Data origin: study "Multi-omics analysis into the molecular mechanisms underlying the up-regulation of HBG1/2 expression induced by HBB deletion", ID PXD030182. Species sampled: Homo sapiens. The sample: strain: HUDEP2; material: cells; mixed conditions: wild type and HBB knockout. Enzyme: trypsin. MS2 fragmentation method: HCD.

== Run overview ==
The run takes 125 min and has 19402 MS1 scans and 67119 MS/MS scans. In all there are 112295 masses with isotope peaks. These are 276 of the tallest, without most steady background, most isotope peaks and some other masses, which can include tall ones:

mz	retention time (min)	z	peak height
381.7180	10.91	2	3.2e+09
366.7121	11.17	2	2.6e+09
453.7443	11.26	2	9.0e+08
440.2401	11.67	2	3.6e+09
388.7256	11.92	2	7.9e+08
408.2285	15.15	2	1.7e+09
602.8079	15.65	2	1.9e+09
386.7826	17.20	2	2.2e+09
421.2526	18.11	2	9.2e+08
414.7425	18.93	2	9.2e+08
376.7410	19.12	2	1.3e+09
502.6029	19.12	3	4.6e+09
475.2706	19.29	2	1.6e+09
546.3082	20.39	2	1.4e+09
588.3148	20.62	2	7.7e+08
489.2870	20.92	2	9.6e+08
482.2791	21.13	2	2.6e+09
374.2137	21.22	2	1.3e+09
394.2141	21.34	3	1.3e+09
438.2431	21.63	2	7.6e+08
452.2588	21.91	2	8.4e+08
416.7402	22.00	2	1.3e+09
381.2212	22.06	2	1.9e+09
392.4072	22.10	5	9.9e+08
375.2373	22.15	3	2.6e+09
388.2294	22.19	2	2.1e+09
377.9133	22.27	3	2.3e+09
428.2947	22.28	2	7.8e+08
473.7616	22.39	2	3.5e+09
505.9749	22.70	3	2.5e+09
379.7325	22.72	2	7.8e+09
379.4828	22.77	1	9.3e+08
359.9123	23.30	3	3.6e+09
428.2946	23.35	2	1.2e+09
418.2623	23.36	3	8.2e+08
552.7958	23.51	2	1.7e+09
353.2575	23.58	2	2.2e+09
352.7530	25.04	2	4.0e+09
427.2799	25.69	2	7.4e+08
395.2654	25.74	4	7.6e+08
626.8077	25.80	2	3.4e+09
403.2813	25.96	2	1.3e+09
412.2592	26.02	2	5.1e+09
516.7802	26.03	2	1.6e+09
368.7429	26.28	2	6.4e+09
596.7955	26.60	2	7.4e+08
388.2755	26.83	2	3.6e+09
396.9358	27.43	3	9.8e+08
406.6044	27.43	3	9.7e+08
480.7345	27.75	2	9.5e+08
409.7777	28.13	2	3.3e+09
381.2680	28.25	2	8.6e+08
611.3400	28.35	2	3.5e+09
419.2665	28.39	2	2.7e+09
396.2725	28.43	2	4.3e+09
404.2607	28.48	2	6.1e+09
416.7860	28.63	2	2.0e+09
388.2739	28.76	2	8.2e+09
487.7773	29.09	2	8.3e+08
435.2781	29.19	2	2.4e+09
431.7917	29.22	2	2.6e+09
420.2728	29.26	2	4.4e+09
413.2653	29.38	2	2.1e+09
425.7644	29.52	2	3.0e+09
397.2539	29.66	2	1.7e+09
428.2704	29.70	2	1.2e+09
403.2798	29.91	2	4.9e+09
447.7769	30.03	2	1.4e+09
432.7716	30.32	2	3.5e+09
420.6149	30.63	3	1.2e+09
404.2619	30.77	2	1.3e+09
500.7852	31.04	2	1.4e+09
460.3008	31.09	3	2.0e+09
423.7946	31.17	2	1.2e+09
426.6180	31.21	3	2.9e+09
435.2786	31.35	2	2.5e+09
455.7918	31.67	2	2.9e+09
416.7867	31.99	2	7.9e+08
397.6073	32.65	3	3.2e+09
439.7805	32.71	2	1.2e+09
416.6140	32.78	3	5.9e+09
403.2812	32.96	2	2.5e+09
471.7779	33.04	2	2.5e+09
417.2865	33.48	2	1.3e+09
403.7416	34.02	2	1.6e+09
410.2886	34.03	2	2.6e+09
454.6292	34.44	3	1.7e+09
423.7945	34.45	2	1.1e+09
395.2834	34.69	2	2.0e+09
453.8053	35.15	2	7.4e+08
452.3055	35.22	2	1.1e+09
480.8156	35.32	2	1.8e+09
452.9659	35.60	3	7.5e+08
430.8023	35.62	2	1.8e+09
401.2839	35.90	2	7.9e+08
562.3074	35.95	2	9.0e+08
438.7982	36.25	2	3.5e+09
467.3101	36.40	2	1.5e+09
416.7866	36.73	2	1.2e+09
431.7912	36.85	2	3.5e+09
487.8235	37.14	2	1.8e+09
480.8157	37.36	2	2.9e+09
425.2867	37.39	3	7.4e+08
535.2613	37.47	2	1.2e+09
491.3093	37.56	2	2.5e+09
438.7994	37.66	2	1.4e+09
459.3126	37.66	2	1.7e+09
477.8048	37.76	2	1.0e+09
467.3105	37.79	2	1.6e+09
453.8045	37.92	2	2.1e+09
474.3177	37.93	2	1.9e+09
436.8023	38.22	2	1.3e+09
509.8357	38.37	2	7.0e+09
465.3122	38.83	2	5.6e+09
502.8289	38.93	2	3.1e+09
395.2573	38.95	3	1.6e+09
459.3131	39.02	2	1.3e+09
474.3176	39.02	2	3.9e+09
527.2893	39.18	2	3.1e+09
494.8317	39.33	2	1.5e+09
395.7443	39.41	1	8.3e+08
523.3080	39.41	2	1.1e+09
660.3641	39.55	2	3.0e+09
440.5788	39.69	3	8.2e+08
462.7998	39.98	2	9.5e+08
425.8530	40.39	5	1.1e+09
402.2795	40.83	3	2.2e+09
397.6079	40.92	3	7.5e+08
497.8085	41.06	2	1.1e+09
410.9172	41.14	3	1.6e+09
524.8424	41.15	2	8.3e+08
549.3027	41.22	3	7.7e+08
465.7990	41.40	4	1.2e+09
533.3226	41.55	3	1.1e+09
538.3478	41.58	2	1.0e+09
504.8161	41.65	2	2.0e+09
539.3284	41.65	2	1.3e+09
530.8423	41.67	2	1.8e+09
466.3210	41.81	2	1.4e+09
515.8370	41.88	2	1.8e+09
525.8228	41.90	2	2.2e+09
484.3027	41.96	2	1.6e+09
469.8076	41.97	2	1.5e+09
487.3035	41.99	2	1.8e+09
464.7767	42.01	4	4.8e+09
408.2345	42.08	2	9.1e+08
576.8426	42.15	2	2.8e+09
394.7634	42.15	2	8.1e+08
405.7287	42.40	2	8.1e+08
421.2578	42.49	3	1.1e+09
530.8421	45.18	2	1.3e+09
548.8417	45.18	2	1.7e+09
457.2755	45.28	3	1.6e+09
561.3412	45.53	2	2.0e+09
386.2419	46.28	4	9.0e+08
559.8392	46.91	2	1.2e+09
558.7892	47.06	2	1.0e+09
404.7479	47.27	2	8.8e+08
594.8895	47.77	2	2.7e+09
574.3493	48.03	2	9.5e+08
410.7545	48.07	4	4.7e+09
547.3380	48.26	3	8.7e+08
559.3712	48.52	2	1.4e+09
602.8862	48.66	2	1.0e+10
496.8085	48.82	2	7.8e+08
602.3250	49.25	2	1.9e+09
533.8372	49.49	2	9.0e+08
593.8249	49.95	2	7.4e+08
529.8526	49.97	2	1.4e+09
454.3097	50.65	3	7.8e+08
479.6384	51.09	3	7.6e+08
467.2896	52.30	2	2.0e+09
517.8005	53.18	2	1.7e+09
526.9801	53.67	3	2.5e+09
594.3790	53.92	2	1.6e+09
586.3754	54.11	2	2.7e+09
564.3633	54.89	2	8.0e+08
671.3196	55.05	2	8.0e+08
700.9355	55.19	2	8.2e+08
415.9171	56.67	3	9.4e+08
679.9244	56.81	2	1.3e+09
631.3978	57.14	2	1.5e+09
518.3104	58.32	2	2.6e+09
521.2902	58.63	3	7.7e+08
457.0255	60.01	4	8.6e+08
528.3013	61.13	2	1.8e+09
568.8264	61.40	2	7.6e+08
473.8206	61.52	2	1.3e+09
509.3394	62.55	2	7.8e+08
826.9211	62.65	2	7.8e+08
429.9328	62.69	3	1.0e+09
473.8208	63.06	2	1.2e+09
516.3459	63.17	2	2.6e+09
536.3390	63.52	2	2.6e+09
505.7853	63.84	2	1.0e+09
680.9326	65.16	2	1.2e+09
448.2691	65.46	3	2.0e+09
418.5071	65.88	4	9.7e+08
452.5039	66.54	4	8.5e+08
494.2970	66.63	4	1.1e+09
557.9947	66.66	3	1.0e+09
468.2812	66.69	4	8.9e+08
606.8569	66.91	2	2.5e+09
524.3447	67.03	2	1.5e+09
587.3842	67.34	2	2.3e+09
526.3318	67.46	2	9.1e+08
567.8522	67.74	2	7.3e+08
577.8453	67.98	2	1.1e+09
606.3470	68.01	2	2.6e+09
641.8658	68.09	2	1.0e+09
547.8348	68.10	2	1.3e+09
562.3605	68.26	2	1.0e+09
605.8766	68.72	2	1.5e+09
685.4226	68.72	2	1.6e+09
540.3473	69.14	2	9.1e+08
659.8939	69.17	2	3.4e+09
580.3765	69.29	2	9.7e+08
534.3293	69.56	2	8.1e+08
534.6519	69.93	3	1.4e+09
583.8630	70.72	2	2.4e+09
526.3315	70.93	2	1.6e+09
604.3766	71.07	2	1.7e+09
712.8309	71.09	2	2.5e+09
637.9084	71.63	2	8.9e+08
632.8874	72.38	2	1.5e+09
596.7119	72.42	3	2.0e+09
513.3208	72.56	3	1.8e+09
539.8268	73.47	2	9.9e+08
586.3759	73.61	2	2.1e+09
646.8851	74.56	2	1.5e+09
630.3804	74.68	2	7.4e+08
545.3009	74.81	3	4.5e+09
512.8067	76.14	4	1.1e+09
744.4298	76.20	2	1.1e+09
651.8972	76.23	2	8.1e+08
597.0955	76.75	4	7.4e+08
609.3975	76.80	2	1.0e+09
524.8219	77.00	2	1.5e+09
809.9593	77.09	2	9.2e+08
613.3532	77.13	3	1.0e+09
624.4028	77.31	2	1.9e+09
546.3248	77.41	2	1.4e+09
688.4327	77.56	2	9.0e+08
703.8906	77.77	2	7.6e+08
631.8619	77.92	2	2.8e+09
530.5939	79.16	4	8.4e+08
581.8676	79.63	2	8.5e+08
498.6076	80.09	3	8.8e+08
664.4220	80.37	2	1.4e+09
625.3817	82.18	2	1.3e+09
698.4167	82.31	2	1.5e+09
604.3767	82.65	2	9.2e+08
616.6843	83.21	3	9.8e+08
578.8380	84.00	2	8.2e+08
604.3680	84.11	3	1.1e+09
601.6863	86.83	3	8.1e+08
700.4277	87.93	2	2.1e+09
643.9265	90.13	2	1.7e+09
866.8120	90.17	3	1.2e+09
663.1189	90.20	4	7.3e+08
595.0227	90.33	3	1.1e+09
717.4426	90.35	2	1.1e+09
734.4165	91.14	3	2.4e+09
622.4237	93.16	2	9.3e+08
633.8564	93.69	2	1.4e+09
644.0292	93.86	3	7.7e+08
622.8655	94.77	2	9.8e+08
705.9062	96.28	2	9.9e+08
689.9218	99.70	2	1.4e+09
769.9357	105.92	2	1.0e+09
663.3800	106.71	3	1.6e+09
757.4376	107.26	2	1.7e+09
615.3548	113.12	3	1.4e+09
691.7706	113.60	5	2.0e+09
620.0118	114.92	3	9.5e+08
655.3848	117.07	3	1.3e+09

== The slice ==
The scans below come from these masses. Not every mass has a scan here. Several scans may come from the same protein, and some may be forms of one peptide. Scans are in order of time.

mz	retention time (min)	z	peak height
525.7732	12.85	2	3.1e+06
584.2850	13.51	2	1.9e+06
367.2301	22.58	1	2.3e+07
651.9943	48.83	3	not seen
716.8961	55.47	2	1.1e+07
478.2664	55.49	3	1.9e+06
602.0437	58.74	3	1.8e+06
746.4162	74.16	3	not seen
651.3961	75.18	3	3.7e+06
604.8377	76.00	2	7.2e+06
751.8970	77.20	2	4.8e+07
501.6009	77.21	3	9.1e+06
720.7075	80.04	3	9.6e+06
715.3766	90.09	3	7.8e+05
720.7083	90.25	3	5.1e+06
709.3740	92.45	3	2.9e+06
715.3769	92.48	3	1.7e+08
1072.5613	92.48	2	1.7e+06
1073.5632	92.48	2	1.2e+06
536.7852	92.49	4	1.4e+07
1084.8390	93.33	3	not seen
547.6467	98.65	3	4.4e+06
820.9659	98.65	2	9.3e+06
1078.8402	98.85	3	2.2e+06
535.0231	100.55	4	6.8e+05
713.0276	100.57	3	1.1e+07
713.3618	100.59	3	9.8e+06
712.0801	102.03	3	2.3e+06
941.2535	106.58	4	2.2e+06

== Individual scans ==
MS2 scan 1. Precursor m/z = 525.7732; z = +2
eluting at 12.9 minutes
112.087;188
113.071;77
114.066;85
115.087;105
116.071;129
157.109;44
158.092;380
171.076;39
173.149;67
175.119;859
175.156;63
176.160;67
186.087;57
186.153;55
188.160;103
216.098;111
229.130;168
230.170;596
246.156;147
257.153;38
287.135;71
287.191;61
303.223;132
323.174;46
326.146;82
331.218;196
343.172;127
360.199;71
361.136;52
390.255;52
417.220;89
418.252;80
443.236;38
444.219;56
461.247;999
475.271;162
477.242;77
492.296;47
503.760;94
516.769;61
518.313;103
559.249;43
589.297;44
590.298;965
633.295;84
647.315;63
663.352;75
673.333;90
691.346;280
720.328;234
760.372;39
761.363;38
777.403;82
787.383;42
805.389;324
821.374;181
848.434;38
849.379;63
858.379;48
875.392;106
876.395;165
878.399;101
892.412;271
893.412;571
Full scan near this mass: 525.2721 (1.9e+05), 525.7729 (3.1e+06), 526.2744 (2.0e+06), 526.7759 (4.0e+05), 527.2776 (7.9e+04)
Peptide candidates:
  [+229.1629]-TSGDTNAR | almost certain, 99%
Peaks accounted for: 175.12 (y1 +R), 246.16 (y2 +A), 360.20 (y3 +N), 461.25 (y4 +T), 633.30 (y6 +GD), 720.33 (y7 +S), 331.22 (b1 +[+229.1629]-T), 418.25 (b2 +S), 475.27 (b3 +G), 590.30 (b4 +D), 691.35 (b5 +T), 805.39 (b6 +N), 157.11 (y1-H2O), 158.09 (y1-NH3), 229.13 (y2-NH3), 343.17 (y3-NH3), 443.24 (y4-H2O), 444.22 (y4-NH3), 559.25 (y5-NH3), 673.33 (b5-H2O), 787.38 (b6-H2O), 303.22 (a1), 390.26 (a2), 663.35 (a5), 516.77 (prec-H2O²⁺), 186.09 (internal NA), 216.10 (internal TN), 287.14 (internal TNA), 361.14 (internal SGDT), 112.09 (R-NH3 immonium), 230.17 (cleaved tag)

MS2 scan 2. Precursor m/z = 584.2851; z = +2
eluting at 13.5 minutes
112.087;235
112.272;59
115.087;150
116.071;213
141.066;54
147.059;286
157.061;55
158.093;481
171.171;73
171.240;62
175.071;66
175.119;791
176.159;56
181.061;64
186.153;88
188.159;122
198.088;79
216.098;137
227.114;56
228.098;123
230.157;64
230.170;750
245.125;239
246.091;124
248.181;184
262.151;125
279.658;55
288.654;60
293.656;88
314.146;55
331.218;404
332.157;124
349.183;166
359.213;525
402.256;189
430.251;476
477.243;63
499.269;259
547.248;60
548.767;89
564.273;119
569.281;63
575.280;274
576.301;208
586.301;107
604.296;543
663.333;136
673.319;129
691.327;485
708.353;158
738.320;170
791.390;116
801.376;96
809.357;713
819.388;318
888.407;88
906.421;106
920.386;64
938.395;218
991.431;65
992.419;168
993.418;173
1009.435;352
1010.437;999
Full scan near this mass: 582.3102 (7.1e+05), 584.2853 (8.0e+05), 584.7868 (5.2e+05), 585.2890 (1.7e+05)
Peptide candidates:
  [+229.1629]-EAC[+71.0371]SQSSR | highly likely, 90%
Peaks accounted for: 175.12 (y1 +R), 262.15 (y2 +S), 349.18 (y3 +S), 477.24 (y4 +Q), 564.27 (y5 +S), 738.32 (y6 +C[+71.0371]), 809.36 (y7 +A), 359.21 (b1 +[+229.1629]-E), 430.25 (b2 +A), 604.30 (b3 +C[+71.0371]), 691.33 (b4 +S), 819.39 (b5 +Q), 906.42 (b6 +S), 158.09 (y1-NH3), 245.13 (y2-NH3), 332.16 (y3-NH3), 547.25 (y5-NH3), 673.32 (b4-H2O), 801.38 (b5-H2O), 888.41 (b6-H2O), 331.22 (a1), 402.26 (a2), 576.30 (a3), 663.33 (a4), 791.39 (a5), 575.28 (prec-H2O²⁺), 157.06 (internal SS-H2O), 175.07 (internal SS), 198.09 (internal SQ-H2O), 216.10 (internal SQ), 246.09 (internal AC[+71.0371]), 112.09 (R-NH3 immonium), 230.17 (cleaved tag)

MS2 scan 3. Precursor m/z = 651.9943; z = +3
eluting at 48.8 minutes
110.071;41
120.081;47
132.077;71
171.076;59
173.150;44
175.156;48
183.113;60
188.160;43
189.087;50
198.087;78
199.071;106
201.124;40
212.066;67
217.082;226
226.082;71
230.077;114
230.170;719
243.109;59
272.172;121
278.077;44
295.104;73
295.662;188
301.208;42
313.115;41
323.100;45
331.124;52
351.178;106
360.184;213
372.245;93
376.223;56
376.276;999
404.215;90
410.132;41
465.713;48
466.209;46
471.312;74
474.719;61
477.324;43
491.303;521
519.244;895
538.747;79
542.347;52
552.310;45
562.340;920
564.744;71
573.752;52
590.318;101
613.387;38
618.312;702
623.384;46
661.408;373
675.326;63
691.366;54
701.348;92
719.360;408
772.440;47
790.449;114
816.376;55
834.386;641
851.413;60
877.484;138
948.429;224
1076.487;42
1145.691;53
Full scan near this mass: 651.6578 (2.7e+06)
Peptide candidates:
  [+229.1629]-C[+71.0371]DVTDNQSEVADK[+229.1629] picked at isotope +1 | highly likely, 90%
Peaks accounted for: 376.28 (y1 +K[+229.1629]), 491.30 (y2 +D), 562.34 (y3 +A), 661.41 (y4 +V), 790.45 (y5 +E), 877.48 (y6 +S), 404.22 (b1 +[+229.1629]-C[+71.0371]), 519.24 (b2 +D), 618.31 (b3 +V), 719.36 (b4 +T), 834.39 (b5 +D), 948.43 (b6 +N), 1076.49 (b7 +Q), 772.44 (y5-H2O), 701.35 (b4-H2O), 816.38 (b5-H2O), 376.22 (a1), 590.32 (a3), 691.37 (a4), 183.11 (internal VT-H2O), 189.09 (internal TD-CO), 199.07 (internal TD-H2O), 201.12 (internal VT), 217.08 (internal TD), 230.08 (internal DN), 243.11 (internal NQ), 313.12 (internal TDN-H2O), 331.12 (internal TDN), 230.17 (cleaved tag)

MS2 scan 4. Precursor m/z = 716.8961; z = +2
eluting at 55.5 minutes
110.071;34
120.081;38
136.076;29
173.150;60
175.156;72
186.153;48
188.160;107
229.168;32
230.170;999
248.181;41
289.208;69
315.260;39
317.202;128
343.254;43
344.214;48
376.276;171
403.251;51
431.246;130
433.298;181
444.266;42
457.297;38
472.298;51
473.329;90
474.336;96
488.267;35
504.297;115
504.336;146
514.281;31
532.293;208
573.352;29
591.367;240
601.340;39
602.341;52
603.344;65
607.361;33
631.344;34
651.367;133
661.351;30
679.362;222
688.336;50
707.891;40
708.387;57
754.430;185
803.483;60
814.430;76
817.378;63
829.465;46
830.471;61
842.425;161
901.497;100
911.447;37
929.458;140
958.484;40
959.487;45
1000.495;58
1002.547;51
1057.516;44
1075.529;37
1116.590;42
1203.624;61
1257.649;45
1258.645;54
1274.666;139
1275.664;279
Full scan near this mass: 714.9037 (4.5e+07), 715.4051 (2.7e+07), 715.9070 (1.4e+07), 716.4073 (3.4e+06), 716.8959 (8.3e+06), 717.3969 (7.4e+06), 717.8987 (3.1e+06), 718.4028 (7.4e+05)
Peptide candidates:
  [+229.1629]-SNTFYSAGK[+229.1629] | almost certain, 99%
Peaks accounted for: 376.28 (y1 +K[+229.1629]), 433.30 (y2 +G), 504.34 (y3 +A), 591.37 (y4 +S), 754.43 (y5 +Y), 901.50 (y6 +F), 1002.55 (y7 +T), 1116.59 (y8 +N), 317.20 (b1 +[+229.1629]-S), 431.25 (b2 +N), 532.29 (b3 +T), 679.36 (b4 +F), 842.43 (b5 +Y), 929.46 (b6 +S), 1000.50 (b7 +A), 1057.52 (b8 +G), 573.35 (y4-H2O), 514.28 (b3-H2O), 661.35 (b4-H2O), 911.45 (b6-H2O), 289.21 (a1), 403.25 (a2), 504.30 (a3), 651.37 (a4), 814.43 (a5), 707.89 (prec-H2O²⁺), 708.39 (prec-NH3²⁺), 120.08 (F immonium), 136.08 (Y immonium), 230.17 (cleaved tag)

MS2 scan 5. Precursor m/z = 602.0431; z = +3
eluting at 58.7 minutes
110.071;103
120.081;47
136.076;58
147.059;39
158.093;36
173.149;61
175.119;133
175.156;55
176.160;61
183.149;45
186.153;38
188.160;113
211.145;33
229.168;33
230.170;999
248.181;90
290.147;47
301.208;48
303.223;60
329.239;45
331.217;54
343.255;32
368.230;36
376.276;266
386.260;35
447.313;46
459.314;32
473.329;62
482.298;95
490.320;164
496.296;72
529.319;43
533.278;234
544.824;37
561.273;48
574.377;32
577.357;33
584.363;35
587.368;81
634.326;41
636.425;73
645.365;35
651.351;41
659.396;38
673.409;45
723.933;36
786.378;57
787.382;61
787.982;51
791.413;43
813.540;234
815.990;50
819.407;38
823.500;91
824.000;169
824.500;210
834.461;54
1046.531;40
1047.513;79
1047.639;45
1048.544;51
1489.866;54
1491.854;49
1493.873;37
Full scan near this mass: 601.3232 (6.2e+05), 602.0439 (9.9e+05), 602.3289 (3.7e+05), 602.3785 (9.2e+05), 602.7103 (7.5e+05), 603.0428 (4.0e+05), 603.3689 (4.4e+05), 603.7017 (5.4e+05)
Peptide candidates:
  [+229.1629]-TSDTK[+229.1629]PIINK[+229.1629] | almost certain, 99%
Peaks accounted for: 376.28 (y1 +K[+229.1629]), 490.32 (y2 +N), 813.54 (y5 +PII), 636.43 (y7²⁺ +TK[+229.1629]), 331.22 (b1 +[+229.1629]-T), 533.28 (b3 +SD), 634.33 (b4 +T), 496.30 (b5²⁺ +K[+229.1629]), 544.82 (b6²⁺ +P), 303.22 (a1), 230.17 (cleaved tag)

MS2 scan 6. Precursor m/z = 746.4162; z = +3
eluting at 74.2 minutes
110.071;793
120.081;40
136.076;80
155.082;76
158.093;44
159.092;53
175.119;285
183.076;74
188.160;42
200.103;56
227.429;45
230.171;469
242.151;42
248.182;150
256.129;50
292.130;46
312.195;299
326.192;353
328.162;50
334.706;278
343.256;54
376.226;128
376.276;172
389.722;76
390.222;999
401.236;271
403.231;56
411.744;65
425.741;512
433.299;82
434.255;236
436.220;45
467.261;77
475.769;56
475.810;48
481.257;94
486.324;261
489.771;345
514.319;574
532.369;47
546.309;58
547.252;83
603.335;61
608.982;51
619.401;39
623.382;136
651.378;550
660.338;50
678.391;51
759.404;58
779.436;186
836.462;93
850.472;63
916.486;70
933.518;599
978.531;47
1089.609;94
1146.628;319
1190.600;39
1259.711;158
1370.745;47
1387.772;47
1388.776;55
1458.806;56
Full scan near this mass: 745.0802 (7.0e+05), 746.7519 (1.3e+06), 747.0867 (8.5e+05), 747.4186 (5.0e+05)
Peptide candidates:
  [+229.1629]-GNLHQAQLGGVPGTYQLVR | almost certain, 99%
Peaks accounted for: 175.12 (y1 +R), 678.39 (y5), 836.46 (y7 +GT), 933.52 (y8 +P), 467.26 (y8²⁺), 1089.61 (y10 +GV), 1146.63 (y11 +G), 1259.71 (y12 +L), 1387.77 (y13 +Q), 401.24 (b2 +[+229.1629]-GN), 514.32 (b3 +L), 651.38 (b4 +H), 326.19 (b4²⁺), 779.44 (b5 +Q), 390.22 (b5²⁺), 850.47 (b6 +A), 425.74 (b6²⁺), 978.53 (b7 +Q), 489.77 (b7²⁺), 546.31 (b8²⁺ +L), 603.34 (b10²⁺ +GG), 1458.81 (b13 +VPG), 158.09 (y1-NH3), 916.49 (y8-NH3), 1370.75 (y13-NH3), 481.26 (b7-NH3²⁺), 486.32 (a3), 623.38 (a4), 155.08 (internal PG), 200.10 (internal QA), 242.15 (internal QL), 256.13 (internal PGT), 292.13 (internal YQ), 328.16 (internal QAQ), 547.25 (internal PGTYQ), 660.34 (internal PGTYQL), 110.07 (H immonium), 136.08 (Y immonium), 230.17 (cleaved tag), 1388.78 (y13 M+1)

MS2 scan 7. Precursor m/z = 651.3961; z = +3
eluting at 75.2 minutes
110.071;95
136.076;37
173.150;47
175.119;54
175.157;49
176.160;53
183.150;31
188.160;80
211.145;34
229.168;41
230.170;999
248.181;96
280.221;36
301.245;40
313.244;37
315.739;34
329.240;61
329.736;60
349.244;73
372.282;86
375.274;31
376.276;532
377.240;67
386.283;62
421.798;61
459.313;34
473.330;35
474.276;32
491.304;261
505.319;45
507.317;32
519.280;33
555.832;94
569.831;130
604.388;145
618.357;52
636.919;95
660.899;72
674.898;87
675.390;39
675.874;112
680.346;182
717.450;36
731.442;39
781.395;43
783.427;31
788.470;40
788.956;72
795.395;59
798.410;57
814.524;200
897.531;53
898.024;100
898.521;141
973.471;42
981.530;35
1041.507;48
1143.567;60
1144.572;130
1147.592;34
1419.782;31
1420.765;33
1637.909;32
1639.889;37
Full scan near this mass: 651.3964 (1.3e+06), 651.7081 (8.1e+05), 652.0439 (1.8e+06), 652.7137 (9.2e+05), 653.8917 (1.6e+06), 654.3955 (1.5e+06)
Peptide candidates:
  [+229.1629]-FTSDTK[+229.1629]PIIN[+0.9840]K[+229.1629] | almost certain, 99%
Peaks accounted for: 376.28 (y1 +K[+229.1629]), 491.30 (y2 +N[+0.9840]), 604.39 (y3 +I), 814.52 (y5 +PI), 636.92 (y7²⁺ +TK[+229.1629]), 788.47 (y10²⁺ +TSD), 377.24 (b1 +[+229.1629]-F), 680.35 (b4 +TSD), 781.40 (b5 +T), 569.83 (b6²⁺ +K[+229.1629]), 618.36 (b7²⁺ +P), 674.90 (b8²⁺ +I), 731.44 (b9²⁺ +I), 788.96 (b10²⁺ +N[+0.9840]), 474.28 (y2-NH3), 349.24 (a1), 230.17 (cleaved tag)

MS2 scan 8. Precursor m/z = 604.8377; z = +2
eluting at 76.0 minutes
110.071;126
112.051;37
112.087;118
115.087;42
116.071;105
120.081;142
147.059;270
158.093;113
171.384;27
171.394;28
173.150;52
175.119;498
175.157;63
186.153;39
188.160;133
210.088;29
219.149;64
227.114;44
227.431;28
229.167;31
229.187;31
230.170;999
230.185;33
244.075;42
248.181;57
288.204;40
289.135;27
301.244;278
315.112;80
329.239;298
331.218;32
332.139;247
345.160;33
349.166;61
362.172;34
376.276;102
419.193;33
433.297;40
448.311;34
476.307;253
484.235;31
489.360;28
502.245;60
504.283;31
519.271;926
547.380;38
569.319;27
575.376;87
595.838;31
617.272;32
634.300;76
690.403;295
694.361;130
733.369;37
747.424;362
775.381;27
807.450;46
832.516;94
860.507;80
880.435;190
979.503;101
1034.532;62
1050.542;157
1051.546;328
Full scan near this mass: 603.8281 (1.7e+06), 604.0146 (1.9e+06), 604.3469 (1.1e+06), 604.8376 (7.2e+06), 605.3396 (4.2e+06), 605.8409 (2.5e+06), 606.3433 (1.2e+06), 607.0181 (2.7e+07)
Peptide candidates:
  [+229.1629]-VFVDGLC[+71.0371]R | highly likely, 90%
Peaks accounted for: 175.12 (y1 +R), 349.17 (y2 +C[+71.0371]), 519.27 (y4 +GL), 634.30 (y5 +D), 733.37 (y6 +V), 880.44 (y7 +F), 329.24 (b1 +[+229.1629]-V), 476.31 (b2 +F), 575.38 (b3 +V), 690.40 (b4 +D), 747.42 (b5 +G), 860.51 (b6 +L), 158.09 (y1-NH3), 332.14 (y2-NH3), 502.25 (y4-NH3), 617.27 (y5-NH3), 301.24 (a1), 448.31 (a2), 547.38 (a3), 832.52 (a6), 595.84 (prec-H2O²⁺), 345.16 (internal GLC[+71.0371]), 362.17 (internal FVD), 419.19 (internal FVDG), 112.09 (R-NH3 immonium), 120.08 (F immonium), 230.17 (cleaved tag)

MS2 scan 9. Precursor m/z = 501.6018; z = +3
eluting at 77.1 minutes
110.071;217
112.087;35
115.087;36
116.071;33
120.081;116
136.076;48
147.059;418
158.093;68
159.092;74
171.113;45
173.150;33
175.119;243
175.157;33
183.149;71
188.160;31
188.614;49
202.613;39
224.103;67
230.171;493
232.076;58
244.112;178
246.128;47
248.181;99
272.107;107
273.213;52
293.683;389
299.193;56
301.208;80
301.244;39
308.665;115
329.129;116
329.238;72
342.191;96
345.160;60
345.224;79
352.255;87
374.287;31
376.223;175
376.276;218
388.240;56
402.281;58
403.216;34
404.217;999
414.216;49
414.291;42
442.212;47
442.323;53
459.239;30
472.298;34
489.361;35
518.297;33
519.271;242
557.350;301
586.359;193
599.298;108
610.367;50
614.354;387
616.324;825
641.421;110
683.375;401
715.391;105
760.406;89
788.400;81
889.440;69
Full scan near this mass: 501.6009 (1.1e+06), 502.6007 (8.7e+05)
Peptide candidates:
  [+229.1629]-C[+71.0371]PIC[+71.0371]VPC[+71.0371]GLR | highly likely, 90%
Peaks accounted for: 175.12 (y1 +R), 345.22 (y3 +GL), 519.27 (y4 +C[+71.0371]), 616.32 (y5 +P), 308.67 (y5²⁺), 715.39 (y6 +V), 889.44 (y7 +C[+71.0371]), 404.22 (b1 +[+229.1629]-C[+71.0371]), 614.35 (b3 +PI), 788.40 (b4 +C[+71.0371]), 158.09 (y1-NH3), 599.30 (y5-NH3), 376.22 (a1), 586.36 (a3), 760.41 (a4), 171.11 (internal GL), 232.08 (internal C[+71.0371]G), 244.11 (internal PC[+71.0371]-CO), 272.11 (internal PC[+71.0371]), 329.13 (internal PC[+71.0371]G), 345.16 (internal C[+71.0371]GL), 442.21 (internal PC[+71.0371]GL), 112.09 (R-NH3 immonium), 230.17 (cleaved tag)

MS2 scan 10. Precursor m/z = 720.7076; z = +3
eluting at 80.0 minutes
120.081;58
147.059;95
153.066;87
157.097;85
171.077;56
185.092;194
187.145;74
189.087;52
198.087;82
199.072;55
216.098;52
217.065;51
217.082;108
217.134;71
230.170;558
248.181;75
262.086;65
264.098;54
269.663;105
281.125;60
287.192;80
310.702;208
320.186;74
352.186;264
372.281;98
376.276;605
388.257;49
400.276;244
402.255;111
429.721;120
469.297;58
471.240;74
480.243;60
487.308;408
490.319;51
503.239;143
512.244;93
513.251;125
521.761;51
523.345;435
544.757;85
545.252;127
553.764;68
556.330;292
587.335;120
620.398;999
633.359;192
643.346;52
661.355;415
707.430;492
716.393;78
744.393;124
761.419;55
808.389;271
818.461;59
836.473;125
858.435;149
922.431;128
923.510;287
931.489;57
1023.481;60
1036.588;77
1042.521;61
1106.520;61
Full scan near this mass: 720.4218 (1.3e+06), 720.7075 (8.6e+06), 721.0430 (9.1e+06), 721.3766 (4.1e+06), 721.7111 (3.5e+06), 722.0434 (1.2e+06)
Peptide candidates:
  [+229.1629]-GISC[+71.0371]M[+15.9949]NTTLSESPFK[+229.1629] | highly likely, 90%
Peaks accounted for: 376.28 (y1 +K[+229.1629]), 523.35 (y2 +F), 620.40 (y3 +P), 310.70 (y3²⁺), 707.43 (y4 +S), 836.47 (y5 +E), 923.51 (y6 +S), 1036.59 (y7 +L), 287.19 (b1 +[+229.1629]-G), 400.28 (b2 +I), 487.31 (b3 +S), 661.36 (b4 +C[+71.0371]), 808.39 (b5 +M[+15.9949]), 922.43 (b6 +N), 1023.48 (b7 +T), 818.46 (y5-H2O), 469.30 (b3-H2O), 643.35 (b4-H2O), 744.39 (b5-CH4SO), 858.44 (b6-CH4SO), 1106.52 (b8-H2O), 372.28 (a2), 633.36 (a4), 157.10 (internal SP-CO), 185.09 (internal SP), 189.09 (internal SE-CO), 198.09 (internal NT-H2O), 199.07 (internal SE-H2O), 216.10 (internal NT), 217.08 (internal SE), 262.09 (internal SC[+71.0371]), 120.08 (F immonium), 230.17 (cleaved tag)

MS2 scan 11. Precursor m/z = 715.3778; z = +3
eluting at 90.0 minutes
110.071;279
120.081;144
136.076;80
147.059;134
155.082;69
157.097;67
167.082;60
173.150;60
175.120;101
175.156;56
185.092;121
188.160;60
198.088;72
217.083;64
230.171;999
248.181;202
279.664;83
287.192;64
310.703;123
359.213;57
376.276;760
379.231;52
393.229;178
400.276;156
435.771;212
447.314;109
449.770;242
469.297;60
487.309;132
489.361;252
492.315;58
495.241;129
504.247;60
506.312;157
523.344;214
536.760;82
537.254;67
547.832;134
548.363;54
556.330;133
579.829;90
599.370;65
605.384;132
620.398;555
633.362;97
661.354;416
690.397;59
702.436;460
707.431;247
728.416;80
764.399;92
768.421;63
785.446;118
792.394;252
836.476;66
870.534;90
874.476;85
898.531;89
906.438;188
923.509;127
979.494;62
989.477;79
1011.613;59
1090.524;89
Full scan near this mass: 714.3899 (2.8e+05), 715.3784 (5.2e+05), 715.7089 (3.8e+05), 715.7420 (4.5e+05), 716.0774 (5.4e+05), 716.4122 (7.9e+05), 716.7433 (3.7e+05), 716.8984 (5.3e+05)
Compared with scan 10, this peptide measures about 15.99 Da lighter. Recurring here: scan 10's b4, y1, y2, y3, y3²⁺, y4, y5 and y6. Shifted by that mass: scan 10's b5 to 792.39, b6 to 906.44.
Peptide candidates:
  [+229.1629]-GISC[+71.0371]MNTTLSESPFK[+229.1629] | highly likely, 90%
Peaks accounted for: 376.28 (y1 +K[+229.1629]), 523.34 (y2 +F), 620.40 (y3 +P), 310.70 (y3²⁺), 707.43 (y4 +S), 836.48 (y5 +E), 923.51 (y6 +S), 287.19 (b1 +[+229.1629]-G), 400.28 (b2 +I), 487.31 (b3 +S), 661.35 (b4 +C[+71.0371]), 792.39 (b5 +M), 906.44 (b6 +N), 690.40 (y4-NH3), 469.30 (b3-H2O), 989.48 (b7-H2O), 1090.52 (b8-H2O), 633.36 (a4), 764.40 (a5), 120.08 (F immonium), 230.17 (cleaved tag)

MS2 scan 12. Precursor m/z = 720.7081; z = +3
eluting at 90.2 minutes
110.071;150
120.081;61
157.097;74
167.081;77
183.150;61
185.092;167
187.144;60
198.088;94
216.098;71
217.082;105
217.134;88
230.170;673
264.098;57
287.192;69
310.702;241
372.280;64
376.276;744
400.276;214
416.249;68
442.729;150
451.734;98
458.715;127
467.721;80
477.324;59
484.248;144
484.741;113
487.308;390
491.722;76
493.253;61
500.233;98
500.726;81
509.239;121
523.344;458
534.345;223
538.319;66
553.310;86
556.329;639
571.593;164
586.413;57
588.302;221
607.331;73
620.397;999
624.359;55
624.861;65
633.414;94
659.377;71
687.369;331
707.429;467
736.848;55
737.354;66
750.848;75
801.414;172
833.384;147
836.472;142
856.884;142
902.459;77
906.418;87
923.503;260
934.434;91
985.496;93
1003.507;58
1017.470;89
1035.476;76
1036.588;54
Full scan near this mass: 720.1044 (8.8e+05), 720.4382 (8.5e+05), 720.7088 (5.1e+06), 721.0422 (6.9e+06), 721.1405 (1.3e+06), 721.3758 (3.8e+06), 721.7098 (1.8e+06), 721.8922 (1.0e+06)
The same precursor as scan 10, but 10 min later. The peaks in common include that scan's y1, y2, y3, y3²⁺, y4, y5, y6 and y7.
Peptide candidates:
  [+229.1629]-GISC[+71.0371]M[+15.9949]NTTLSESPFK[+229.1629] | highly likely, 90%
Peaks accounted for: 376.28 (y1 +K[+229.1629]), 523.34 (y2 +F), 620.40 (y3 +P), 310.70 (y3²⁺), 707.43 (y4 +S), 836.47 (y5 +E), 923.50 (y6 +S), 1036.59 (y7 +L), 287.19 (b1 +[+229.1629]-G), 400.28 (b2 +I), 487.31 (b3 +S), 372.28 (a2), 120.08 (F immonium), 230.17 (cleaved tag)

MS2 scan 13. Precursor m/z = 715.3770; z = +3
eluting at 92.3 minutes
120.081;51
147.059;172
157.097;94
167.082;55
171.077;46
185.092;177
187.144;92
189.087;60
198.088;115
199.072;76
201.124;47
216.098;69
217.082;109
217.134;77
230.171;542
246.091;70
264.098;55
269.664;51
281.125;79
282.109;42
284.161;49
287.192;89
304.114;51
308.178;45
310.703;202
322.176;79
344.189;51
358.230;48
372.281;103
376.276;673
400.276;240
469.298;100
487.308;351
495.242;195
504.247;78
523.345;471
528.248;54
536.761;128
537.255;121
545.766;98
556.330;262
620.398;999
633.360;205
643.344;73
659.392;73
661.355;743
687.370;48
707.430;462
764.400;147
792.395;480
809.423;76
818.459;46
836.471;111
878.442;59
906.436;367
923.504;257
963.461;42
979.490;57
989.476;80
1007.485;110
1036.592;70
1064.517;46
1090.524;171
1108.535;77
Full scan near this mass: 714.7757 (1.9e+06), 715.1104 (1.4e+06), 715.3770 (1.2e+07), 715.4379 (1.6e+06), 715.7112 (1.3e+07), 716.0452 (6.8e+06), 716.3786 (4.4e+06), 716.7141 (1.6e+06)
The same precursor as scan 11, but 2 min later. Shared peaks include that scan's b6, y1, y2, y3, y3²⁺, y4, y5 and y6.
Peptide candidates:
  [+229.1629]-GISC[+71.0371]MNTTLSESPFK[+229.1629] | highly likely, 90%
Peaks accounted for: 376.28 (y1 +K[+229.1629]), 523.35 (y2 +F), 620.40 (y3 +P), 310.70 (y3²⁺), 707.43 (y4 +S), 836.47 (y5 +E), 923.50 (y6 +S), 1036.59 (y7 +L), 287.19 (b1 +[+229.1629]-G), 400.28 (b2 +I), 487.31 (b3 +S), 661.36 (b4 +C[+71.0371]), 792.40 (b5 +M), 906.44 (b6 +N), 1007.49 (b7 +T), 1108.54 (b8 +T), 818.46 (y5-H2O), 469.30 (b3-H2O), 643.34 (b4-H2O), 989.48 (b7-H2O), 1090.52 (b8-H2O), 372.28 (a2), 633.36 (a4), 764.40 (a5), 878.44 (a6), 979.49 (a7), 157.10 (internal SP-CO), 167.08 (internal SP-H2O), 185.09 (internal SP), 189.09 (internal SE-CO), 198.09 (internal NT-H2O), 199.07 (internal SE-H2O), 201.12 (internal IS), 216.10 (internal NT), 217.08 (internal SE), 246.09 (internal MN), 304.11 (internal SES), 120.08 (F immonium), 230.17 (cleaved tag)

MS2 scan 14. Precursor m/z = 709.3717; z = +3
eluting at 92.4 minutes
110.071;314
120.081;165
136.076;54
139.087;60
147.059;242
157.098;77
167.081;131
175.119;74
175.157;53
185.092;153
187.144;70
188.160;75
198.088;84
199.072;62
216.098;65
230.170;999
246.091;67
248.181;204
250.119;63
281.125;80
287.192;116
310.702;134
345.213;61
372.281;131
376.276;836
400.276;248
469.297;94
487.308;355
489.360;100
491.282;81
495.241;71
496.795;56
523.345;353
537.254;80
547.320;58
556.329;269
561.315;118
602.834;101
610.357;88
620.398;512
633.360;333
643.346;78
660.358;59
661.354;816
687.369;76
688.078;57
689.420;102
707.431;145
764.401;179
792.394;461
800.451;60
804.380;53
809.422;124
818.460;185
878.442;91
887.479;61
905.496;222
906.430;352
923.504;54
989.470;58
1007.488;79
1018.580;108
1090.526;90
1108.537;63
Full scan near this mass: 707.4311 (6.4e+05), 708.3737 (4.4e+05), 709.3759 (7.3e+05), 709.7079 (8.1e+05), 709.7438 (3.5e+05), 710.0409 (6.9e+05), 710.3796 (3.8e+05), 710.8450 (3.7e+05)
Peptide candidates: no confident match

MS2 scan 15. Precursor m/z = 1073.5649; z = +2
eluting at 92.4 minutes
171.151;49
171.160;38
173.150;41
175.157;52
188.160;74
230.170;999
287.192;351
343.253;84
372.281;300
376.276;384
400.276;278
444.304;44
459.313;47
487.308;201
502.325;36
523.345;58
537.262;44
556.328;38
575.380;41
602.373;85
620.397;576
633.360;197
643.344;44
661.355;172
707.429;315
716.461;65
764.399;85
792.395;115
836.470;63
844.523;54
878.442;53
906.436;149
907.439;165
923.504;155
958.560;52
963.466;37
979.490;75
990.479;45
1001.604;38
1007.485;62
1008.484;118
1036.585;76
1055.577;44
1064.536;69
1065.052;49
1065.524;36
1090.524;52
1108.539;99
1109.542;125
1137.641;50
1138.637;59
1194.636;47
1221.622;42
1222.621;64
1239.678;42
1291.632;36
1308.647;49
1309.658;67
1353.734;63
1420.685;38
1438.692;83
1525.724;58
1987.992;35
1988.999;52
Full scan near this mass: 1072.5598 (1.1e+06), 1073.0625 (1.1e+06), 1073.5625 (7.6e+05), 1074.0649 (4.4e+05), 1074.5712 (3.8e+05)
Peptide candidates:
  [+229.1629]-GISC[+71.0371]MNTTLSESPFK[+229.1629] picked at isotope +2 | highly likely, 90%
Peaks accounted for: 376.28 (y1 +K[+229.1629]), 523.35 (y2 +F), 620.40 (y3 +P), 707.43 (y4 +S), 836.47 (y5 +E), 923.50 (y6 +S), 1036.59 (y7 +L), 1137.64 (y8 +T), 287.19 (b1 +[+229.1629]-G), 400.28 (b2 +I), 487.31 (b3 +S), 661.36 (b4 +C[+71.0371]), 792.40 (b5 +M), 906.44 (b6 +N), 1007.49 (b7 +T), 1108.54 (b8 +T), 1221.62 (b9 +L), 1308.65 (b10 +S), 643.34 (b4-H2O), 1090.52 (b8-H2O), 1291.63 (b10-NH3), 372.28 (a2), 459.31 (a3), 633.36 (a4), 764.40 (a5), 878.44 (a6), 979.49 (a7), 230.17 (cleaved tag), 907.44 (b6 M+1), 1008.48 (b7 M+1), 1109.54 (b8 M+1), 1138.64 (y8 M+1), 1222.62 (b9 M+1), 1309.66 (b10 M+1)

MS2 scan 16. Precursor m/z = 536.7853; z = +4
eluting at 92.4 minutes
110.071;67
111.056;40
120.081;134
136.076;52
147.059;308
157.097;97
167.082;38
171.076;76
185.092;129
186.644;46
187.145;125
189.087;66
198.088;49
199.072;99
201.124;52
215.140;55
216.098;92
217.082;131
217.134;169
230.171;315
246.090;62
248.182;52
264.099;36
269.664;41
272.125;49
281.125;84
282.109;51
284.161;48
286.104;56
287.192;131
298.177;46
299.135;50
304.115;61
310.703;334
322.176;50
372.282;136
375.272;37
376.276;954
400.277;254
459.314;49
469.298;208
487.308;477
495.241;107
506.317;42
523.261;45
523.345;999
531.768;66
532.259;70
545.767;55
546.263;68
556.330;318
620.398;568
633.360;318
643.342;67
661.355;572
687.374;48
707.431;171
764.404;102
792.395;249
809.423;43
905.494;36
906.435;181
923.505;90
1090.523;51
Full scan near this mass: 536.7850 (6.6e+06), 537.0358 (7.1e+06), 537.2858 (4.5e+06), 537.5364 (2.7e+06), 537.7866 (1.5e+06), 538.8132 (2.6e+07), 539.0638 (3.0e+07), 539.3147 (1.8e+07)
The same neutral mass as scan 11, in a different charge state, but 2 min later. Shared peaks include that scan's b5, b6, y1, y2, y3, y3²⁺, y4 and y6.
Peptide candidates:
  [+229.1629]-GISC[+71.0371]MNTTLSESPFK[+229.1629] | highly likely, 90%
Peaks accounted for: 376.28 (y1 +K[+229.1629]), 523.35 (y2 +F), 620.40 (y3 +P), 310.70 (y3²⁺), 707.43 (y4 +S), 923.51 (y6 +SE), 287.19 (b1 +[+229.1629]-G), 400.28 (b2 +I), 487.31 (b3 +S), 661.36 (b4 +C[+71.0371]), 792.40 (b5 +M), 906.44 (b6 +N), 506.32 (y2-NH3), 905.49 (y6-H2O), 469.30 (b3-H2O), 643.34 (b4-H2O), 1090.52 (b8-H2O), 372.28 (a2), 459.31 (a3), 633.36 (a4), 764.40 (a5), 157.10 (internal SP-CO), 167.08 (internal SP-H2O), 185.09 (internal SP), 187.15 (internal TL-CO), 189.09 (internal SE-CO), 198.09 (internal NT-H2O), 199.07 (internal SE-H2O), 201.12 (internal IS), 215.14 (internal TL), 216.10 (internal NT), 217.08 (internal SE), 246.09 (internal MN), 286.10 (internal SES-H2O), 304.12 (internal SES), 120.08 (F immonium), 230.17 (cleaved tag)

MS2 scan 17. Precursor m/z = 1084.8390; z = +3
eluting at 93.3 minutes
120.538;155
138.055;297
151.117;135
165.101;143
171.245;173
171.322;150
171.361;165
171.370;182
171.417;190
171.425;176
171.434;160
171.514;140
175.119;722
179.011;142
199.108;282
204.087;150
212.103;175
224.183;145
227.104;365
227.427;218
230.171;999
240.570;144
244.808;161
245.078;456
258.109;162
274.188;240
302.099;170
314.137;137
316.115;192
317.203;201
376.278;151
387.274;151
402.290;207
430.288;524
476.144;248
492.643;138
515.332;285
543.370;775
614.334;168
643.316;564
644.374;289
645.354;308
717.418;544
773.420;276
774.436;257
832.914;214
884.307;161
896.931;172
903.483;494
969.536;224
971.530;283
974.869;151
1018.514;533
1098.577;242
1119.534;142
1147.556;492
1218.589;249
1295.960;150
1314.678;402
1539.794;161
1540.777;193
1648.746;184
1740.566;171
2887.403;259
Peptide candidates:
  [+229.1629]-SLLC[+71.0371]GEDEAADENPESQEM[+15.9949]LEEQLVR picked at isotope +2 | highly likely, 85%
  anything else | less likely, 15%
Peaks accounted for: 175.12 (y1 +R), 274.19 (y2 +V), 387.27 (y3 +L), 515.33 (y4 +Q), 644.37 (y5 +E), 773.42 (y6 +E), 317.20 (b1 +[+229.1629]-S), 430.29 (b2 +L), 543.37 (b3 +L), 717.42 (b4 +C[+71.0371]), 774.44 (b5 +G), 903.48 (b6 +E), 1018.51 (b7 +D), 1147.56 (b8 +E), 1218.59 (b9 +A), 969.54 (y8-CH4SO), 1098.58 (y9-CH4SO), 402.29 (a2), 258.11 (internal AAD), 302.10 (internal GED), 314.14 (internal PES), 316.12 (internal DEA), 476.14 (internal C[+71.0371]GED), 230.17 (cleaved tag)

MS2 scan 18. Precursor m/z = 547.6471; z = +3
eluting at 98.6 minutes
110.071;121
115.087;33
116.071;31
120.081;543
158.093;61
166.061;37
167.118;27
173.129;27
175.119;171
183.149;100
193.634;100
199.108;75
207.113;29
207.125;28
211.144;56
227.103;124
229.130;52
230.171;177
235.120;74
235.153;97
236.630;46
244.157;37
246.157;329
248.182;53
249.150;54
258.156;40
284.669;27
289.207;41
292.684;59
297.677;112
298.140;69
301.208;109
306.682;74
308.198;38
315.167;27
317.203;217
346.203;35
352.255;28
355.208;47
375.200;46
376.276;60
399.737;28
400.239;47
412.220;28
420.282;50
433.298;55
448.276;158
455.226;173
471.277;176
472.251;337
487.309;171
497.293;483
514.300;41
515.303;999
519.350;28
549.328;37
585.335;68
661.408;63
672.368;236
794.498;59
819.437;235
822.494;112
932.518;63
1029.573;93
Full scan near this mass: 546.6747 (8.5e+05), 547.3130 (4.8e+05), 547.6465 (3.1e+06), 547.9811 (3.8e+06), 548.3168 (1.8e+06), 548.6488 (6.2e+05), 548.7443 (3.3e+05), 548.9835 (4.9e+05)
Peptide candidates:
  [+229.1629]-SPTPPLFSLPEAR | almost certain, 99%
Peaks accounted for: 175.12 (y1 +R), 246.16 (y2 +A), 375.20 (y3 +E), 472.25 (y4 +P), 236.63 (y4²⁺), 585.34 (y5 +L), 672.37 (y6 +S), 819.44 (y7 +F), 932.52 (y8 +L), 1029.57 (y9 +P), 317.20 (b1 +[+229.1629]-S), 515.30 (b3 +PT), 822.49 (b6 +PPL), 158.09 (y1-NH3), 229.13 (y2-NH3), 455.23 (y4-NH3), 497.29 (b3-H2O), 289.21 (a1), 487.31 (a3), 794.50 (a6), 183.15 (internal PL-CO), 199.11 (internal PT), 211.14 (internal PL), 227.10 (internal PE), 298.14 (internal PEA), 308.20 (internal PPL), 120.08 (F immonium), 230.17 (cleaved tag)

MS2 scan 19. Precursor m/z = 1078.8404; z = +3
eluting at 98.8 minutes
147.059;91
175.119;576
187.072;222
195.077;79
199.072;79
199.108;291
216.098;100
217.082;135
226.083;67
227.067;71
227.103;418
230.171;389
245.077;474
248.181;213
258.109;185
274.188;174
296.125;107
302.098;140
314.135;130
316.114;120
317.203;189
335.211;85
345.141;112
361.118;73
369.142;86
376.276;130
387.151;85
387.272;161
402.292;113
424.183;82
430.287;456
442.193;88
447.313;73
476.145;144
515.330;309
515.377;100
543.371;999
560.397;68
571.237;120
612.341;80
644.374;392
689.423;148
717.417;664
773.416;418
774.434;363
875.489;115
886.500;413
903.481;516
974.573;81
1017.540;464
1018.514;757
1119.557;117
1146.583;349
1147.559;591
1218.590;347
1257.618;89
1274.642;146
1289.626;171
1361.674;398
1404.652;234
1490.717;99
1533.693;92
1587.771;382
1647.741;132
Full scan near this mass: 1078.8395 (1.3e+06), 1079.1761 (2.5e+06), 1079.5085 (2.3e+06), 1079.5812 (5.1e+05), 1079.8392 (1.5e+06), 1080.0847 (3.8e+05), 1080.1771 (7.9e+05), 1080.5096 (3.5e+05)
Peptide candidates:
  [+229.1629]-SLLC[+71.0371]GEDEAADENPESQEMLEEQLVR | highly likely, 90%
Peaks accounted for: 175.12 (y1 +R), 274.19 (y2 +V), 387.27 (y3 +L), 515.33 (y4 +Q), 644.37 (y5 +E), 773.42 (y6 +E), 886.50 (y7 +L), 1017.54 (y8 +M), 1146.58 (y9 +E), 1274.64 (y10 +Q), 1361.67 (y11 +S), 1490.72 (y12 +E), 1587.77 (y13 +P), 317.20 (b1 +[+229.1629]-S), 430.29 (b2 +L), 543.37 (b3 +L), 717.42 (b4 +C[+71.0371]), 774.43 (b5 +G), 903.48 (b6 +E), 1018.51 (b7 +D), 1147.56 (b8 +E), 1218.59 (b9 +A), 1289.63 (b10 +A), 1404.65 (b11 +D), 1533.69 (b12 +E), 1647.74 (b13 +N), 1257.62 (y10-NH3), 402.29 (a2), 515.38 (a3), 689.42 (a4), 875.49 (a6), 1119.56 (a8), 187.07 (internal GE), 199.07 (internal ES-H2O), 199.11 (internal PE-CO), 216.10 (internal SQ), 217.08 (internal ES), 227.07 (internal ED-H2O), 227.10 (internal PE), 245.08 (internal ED), 258.11 (internal QE), 296.13 (internal PES-H2O), 302.10 (internal GED), 314.14 (internal PES), 316.11 (internal DEA), 345.14 (internal ESQ), 361.12 (internal C[+71.0371]GE), 369.14 (internal EEQ-H2O), 387.15 (internal EEQ), 442.19 (internal PESQ), 476.15 (internal C[+71.0371]GED), 571.24 (internal PESQE), 230.17 (cleaved tag)

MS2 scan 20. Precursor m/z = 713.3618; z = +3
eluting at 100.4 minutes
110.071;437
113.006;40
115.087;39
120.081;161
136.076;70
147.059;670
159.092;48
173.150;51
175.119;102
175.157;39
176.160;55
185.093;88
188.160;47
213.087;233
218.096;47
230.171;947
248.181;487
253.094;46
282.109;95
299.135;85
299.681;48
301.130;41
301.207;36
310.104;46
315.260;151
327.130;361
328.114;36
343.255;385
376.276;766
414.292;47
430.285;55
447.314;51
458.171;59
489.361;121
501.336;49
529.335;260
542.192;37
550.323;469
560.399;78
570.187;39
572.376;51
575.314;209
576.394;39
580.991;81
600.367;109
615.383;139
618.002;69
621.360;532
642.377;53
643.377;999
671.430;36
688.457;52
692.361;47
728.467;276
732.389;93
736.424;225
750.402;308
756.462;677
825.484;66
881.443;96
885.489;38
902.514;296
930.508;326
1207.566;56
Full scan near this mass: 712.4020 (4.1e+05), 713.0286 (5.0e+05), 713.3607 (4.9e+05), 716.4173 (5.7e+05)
Peptide candidates:
  [+229.1629]-LWNLC[+71.0371]PDNMEAC[+71.0371]K[+229.1629] picked at isotope +1 | highly likely, 90%
Peaks accounted for: 376.28 (y1 +K[+229.1629]), 550.32 (y2 +C[+71.0371]), 621.36 (y3 +A), 750.40 (y4 +E), 881.44 (y5 +M), 1207.57 (y8 +PDN), 343.26 (b1 +[+229.1629]-L), 529.34 (b2 +W), 643.38 (b3 +N), 756.46 (b4 +L), 930.51 (b5 +C[+71.0371]), 732.39 (y4-H2O), 315.26 (a1), 501.34 (a2), 615.38 (a3), 728.47 (a4), 902.51 (a5), 185.09 (internal PD-CO), 213.09 (internal PD), 301.13 (internal WN), 327.13 (internal PDN), 458.17 (internal PDNM), 159.09 (W immonium), 230.17 (cleaved tag)

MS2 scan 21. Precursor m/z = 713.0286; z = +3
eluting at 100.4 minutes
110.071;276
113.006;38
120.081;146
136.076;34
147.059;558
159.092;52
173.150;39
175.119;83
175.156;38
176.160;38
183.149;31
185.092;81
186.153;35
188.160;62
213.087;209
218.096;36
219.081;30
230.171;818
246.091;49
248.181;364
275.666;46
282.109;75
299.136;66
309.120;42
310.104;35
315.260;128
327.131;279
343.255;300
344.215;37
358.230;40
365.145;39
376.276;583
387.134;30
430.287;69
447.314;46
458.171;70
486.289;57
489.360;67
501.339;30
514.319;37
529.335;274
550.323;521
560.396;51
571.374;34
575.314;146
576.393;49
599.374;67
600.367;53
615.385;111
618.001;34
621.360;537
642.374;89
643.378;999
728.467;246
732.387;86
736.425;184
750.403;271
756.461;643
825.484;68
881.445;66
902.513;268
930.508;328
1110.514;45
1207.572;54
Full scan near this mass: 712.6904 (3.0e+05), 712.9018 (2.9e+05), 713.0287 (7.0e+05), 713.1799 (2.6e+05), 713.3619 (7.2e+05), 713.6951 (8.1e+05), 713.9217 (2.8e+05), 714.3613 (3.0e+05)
Peptide candidates:
  [+229.1629]-LWNLC[+71.0371]PDNMEAC[+71.0371]K[+229.1629] | highly likely, 90%
Peaks accounted for: 376.28 (y1 +K[+229.1629]), 550.32 (y2 +C[+71.0371]), 275.67 (y2²⁺), 621.36 (y3 +A), 750.40 (y4 +E), 881.45 (y5 +M), 1110.51 (y7 +DN), 1207.57 (y8 +P), 343.26 (b1 +[+229.1629]-L), 529.34 (b2 +W), 643.38 (b3 +N), 756.46 (b4 +L), 930.51 (b5 +C[+71.0371]), 732.39 (y4-H2O), 315.26 (a1), 501.34 (a2), 615.39 (a3), 728.47 (a4), 902.51 (a5), 185.09 (internal PD-CO), 213.09 (internal PD), 218.10 (internal NM-CO), 246.09 (internal NM), 327.13 (internal PDN), 387.13 (internal C[+71.0371]PD), 458.17 (internal PDNM), 159.09 (W immonium), 230.17 (cleaved tag)

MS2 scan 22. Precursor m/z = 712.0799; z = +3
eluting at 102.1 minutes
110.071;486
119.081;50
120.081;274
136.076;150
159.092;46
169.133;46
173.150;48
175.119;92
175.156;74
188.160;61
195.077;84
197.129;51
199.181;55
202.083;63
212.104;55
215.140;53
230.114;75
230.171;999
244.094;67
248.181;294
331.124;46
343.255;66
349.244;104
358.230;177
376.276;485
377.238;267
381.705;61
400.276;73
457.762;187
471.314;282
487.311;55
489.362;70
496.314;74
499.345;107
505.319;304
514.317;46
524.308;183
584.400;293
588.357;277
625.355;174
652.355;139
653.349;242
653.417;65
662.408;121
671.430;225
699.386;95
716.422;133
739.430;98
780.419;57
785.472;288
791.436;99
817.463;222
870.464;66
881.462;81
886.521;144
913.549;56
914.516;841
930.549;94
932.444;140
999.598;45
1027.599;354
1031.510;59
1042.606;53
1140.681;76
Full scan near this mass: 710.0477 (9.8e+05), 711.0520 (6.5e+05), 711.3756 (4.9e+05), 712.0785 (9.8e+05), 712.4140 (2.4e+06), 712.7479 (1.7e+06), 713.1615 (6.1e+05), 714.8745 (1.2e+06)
Peptide candidates:
  [+229.1629]-QLLSNELLLTQM[+15.9949]EK[+229.1629] | almost certain, 99%
Peaks accounted for: 376.28 (y1 +K[+229.1629]), 505.32 (y2 +E), 652.36 (y3 +M[+15.9949]), 780.42 (y4 +Q), 881.46 (y5 +T), 358.23 (b1 +[+229.1629]-Q), 471.31 (b2 +L), 584.40 (b3 +L), 671.43 (b4 +S), 785.47 (b5 +N), 914.52 (b6 +E), 1027.60 (b7 +L), 1140.68 (b8 +L), 487.31 (y2-H2O), 588.36 (y3-CH4SO), 381.71 (y4-H2O²⁺), 817.46 (y5-CH4SO), 930.55 (y6-CH4SO), 653.42 (b4-H2O), 886.52 (a6), 331.12 (internal SNE), 230.17 (cleaved tag)

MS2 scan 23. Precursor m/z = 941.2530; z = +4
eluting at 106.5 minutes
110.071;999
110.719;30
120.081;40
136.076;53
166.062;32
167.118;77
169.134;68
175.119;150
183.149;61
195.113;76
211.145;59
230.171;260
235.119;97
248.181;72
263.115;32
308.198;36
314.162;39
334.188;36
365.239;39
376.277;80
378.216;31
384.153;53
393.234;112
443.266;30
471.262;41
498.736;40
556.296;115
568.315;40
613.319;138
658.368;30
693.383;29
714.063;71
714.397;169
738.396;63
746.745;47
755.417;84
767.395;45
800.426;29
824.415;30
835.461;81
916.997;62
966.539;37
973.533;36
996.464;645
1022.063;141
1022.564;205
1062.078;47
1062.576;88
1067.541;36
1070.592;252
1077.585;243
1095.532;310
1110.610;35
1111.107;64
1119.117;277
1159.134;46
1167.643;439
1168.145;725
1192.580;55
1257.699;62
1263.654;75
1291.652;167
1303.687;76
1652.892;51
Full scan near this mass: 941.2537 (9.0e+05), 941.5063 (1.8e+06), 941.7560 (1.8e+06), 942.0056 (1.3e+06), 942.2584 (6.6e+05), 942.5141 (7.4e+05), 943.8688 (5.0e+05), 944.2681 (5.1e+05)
Peptide candidates:
  [+229.1629]-YYGPGGGDVPVHPPPPLYPLRPEPPQPPISWR | almost certain, 99%
Peaks accounted for: 175.12 (y1 +R), 658.37 (y5), 755.42 (y6 +P), 378.22 (y6²⁺), 1077.59 (y9 +PPQ), 1303.69 (y11 +PE), 835.46 (y14²⁺ +PLR), 917.00 (y15²⁺ +Y), 973.53 (y16²⁺ +L), 1022.06 (y17²⁺ +P), 1070.59 (y18²⁺ +P), 714.06 (y18³⁺), 1119.12 (y19²⁺ +P), 1167.64 (y20²⁺ +P), 393.23 (b1 +[+229.1629]-Y), 556.30 (b2 +Y), 613.32 (b3 +G), 767.40 (b5 +PG), 824.42 (b6 +G), 996.46 (b8 +GD), 1095.53 (b9 +V), 1192.58 (b10 +P), 1291.65 (b11 +V), 738.40 (y6-NH3), 1652.89 (y14-NH3), 1062.08 (y18-NH3²⁺), 1110.61 (y19-NH3²⁺), 1159.13 (y20-NH3²⁺), 365.24 (a1), 1067.54 (a9), 1263.65 (a11), 167.12 (internal PP-CO), 183.15 (internal PL-CO), 195.11 (internal PP), 211.15 (internal PL), 235.12 (internal HP), 308.20 (internal PPL), 334.19 (internal PVH), 384.15 (internal PGGGD), 471.26 (internal PPLY), 568.32 (internal PPPLY), 110.07 (H immonium), 136.08 (Y immonium), 230.17 (cleaved tag), 714.40 (y18³⁺ M+1), 1022.56 (y17²⁺ M+1), 1062.58 (y18-NH3²⁺ M+1), 1111.11 (y19-NH3²⁺ M+1), 1168.15 (y20²⁺ M+1)

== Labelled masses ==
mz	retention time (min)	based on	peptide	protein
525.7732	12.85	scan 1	[+229.1629]-TSGDTNAR	NUP93
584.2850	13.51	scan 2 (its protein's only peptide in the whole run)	[+229.1629]-EAC[+71.0371]SQSSR	ZNF445 (rests on one peptide)
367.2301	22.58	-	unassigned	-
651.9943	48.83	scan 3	[+229.1629]-C[+71.0371]DVTDNQSEVADK[+229.1629] picked at isotope +1	NUP93
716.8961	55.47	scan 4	[+229.1629]-SNTFYSAGK[+229.1629]	THOC1
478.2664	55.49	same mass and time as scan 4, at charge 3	[+229.1629]-SNTFYSAGK[+229.1629]	THOC1
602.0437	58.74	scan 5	[+229.1629]-TSDTK[+229.1629]PIINK[+229.1629]	NUP93
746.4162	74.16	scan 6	[+229.1629]-GNLHQAQLGGVPGTYQLVR	NUP93
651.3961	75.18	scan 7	[+229.1629]-FTSDTK[+229.1629]PIIN[+0.9840]K[+229.1629]	NUP93
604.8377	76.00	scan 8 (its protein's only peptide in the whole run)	[+229.1629]-VFVDGLC[+71.0371]R	RCAN1 (rests on one peptide)
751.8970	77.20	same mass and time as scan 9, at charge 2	[+229.1629]-C[+71.0371]PIC[+71.0371]VPC[+71.0371]GLR	XPO5
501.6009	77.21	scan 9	[+229.1629]-C[+71.0371]PIC[+71.0371]VPC[+71.0371]GLR	XPO5
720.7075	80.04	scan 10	[+229.1629]-GISC[+71.0371]M[+15.9949]NTTLSESPFK[+229.1629]	PPA1
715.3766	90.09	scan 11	[+229.1629]-GISC[+71.0371]MNTTLSESPFK[+229.1629]	PPA1
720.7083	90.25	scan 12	[+229.1629]-GISC[+71.0371]M[+15.9949]NTTLSESPFK[+229.1629]	PPA1
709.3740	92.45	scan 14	unassigned	-
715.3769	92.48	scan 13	[+229.1629]-GISC[+71.0371]MNTTLSESPFK[+229.1629]	PPA1
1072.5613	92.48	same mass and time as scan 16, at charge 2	[+229.1629]-GISC[+71.0371]MNTTLSESPFK[+229.1629]	PPA1
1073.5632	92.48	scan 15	[+229.1629]-GISC[+71.0371]MNTTLSESPFK[+229.1629] picked at isotope +2	PPA1
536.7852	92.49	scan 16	[+229.1629]-GISC[+71.0371]MNTTLSESPFK[+229.1629]	PPA1
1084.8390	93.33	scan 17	[+229.1629]-SLLC[+71.0371]GEDEAADENPESQEM[+15.9949]LEEQLVR picked at isotope +2	XPO5
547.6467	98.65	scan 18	[+229.1629]-SPTPPLFSLPEAR	THOC1
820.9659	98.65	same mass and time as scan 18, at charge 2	[+229.1629]-SPTPPLFSLPEAR	THOC1
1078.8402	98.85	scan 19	[+229.1629]-SLLC[+71.0371]GEDEAADENPESQEMLEEQLVR	XPO5
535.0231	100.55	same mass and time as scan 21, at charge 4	[+229.1629]-LWNLC[+71.0371]PDNMEAC[+71.0371]K[+229.1629]	THOC1
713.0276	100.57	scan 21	[+229.1629]-LWNLC[+71.0371]PDNMEAC[+71.0371]K[+229.1629]	THOC1
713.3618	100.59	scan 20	[+229.1629]-LWNLC[+71.0371]PDNMEAC[+71.0371]K[+229.1629] picked at isotope +1	THOC1
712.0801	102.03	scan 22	[+229.1629]-QLLSNELLLTQM[+15.9949]EK[+229.1629]	XPO5
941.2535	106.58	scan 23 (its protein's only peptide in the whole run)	[+229.1629]-YYGPGGGDVPVHPPPPLYPLRPEPPQPPISWR	BAG4 (rests on one peptide)

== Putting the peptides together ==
- Scans 1, 3, 5, 6 and 7: 5 peptides of Nuclear pore complex protein Nup93 (NUP93, Q8N1F7). These scans cover residues 276-294, 397-409, 601-611 and 803-810 of its 819 residues.
- Scans 4, 18, 20 and 21: 3 peptides of THO complex subunit 1 (THOC1, Q96FV9). These scans cover residues 2-14, 125-133 and 441-453 of its 657 residues.
- Scans 9, 17, 19 and 22: 3 peptides of Exportin-5 (XPO5, Q9HAV4). These scans cover residues 44-53, 632-645 and 938-963 of its 1204 residues.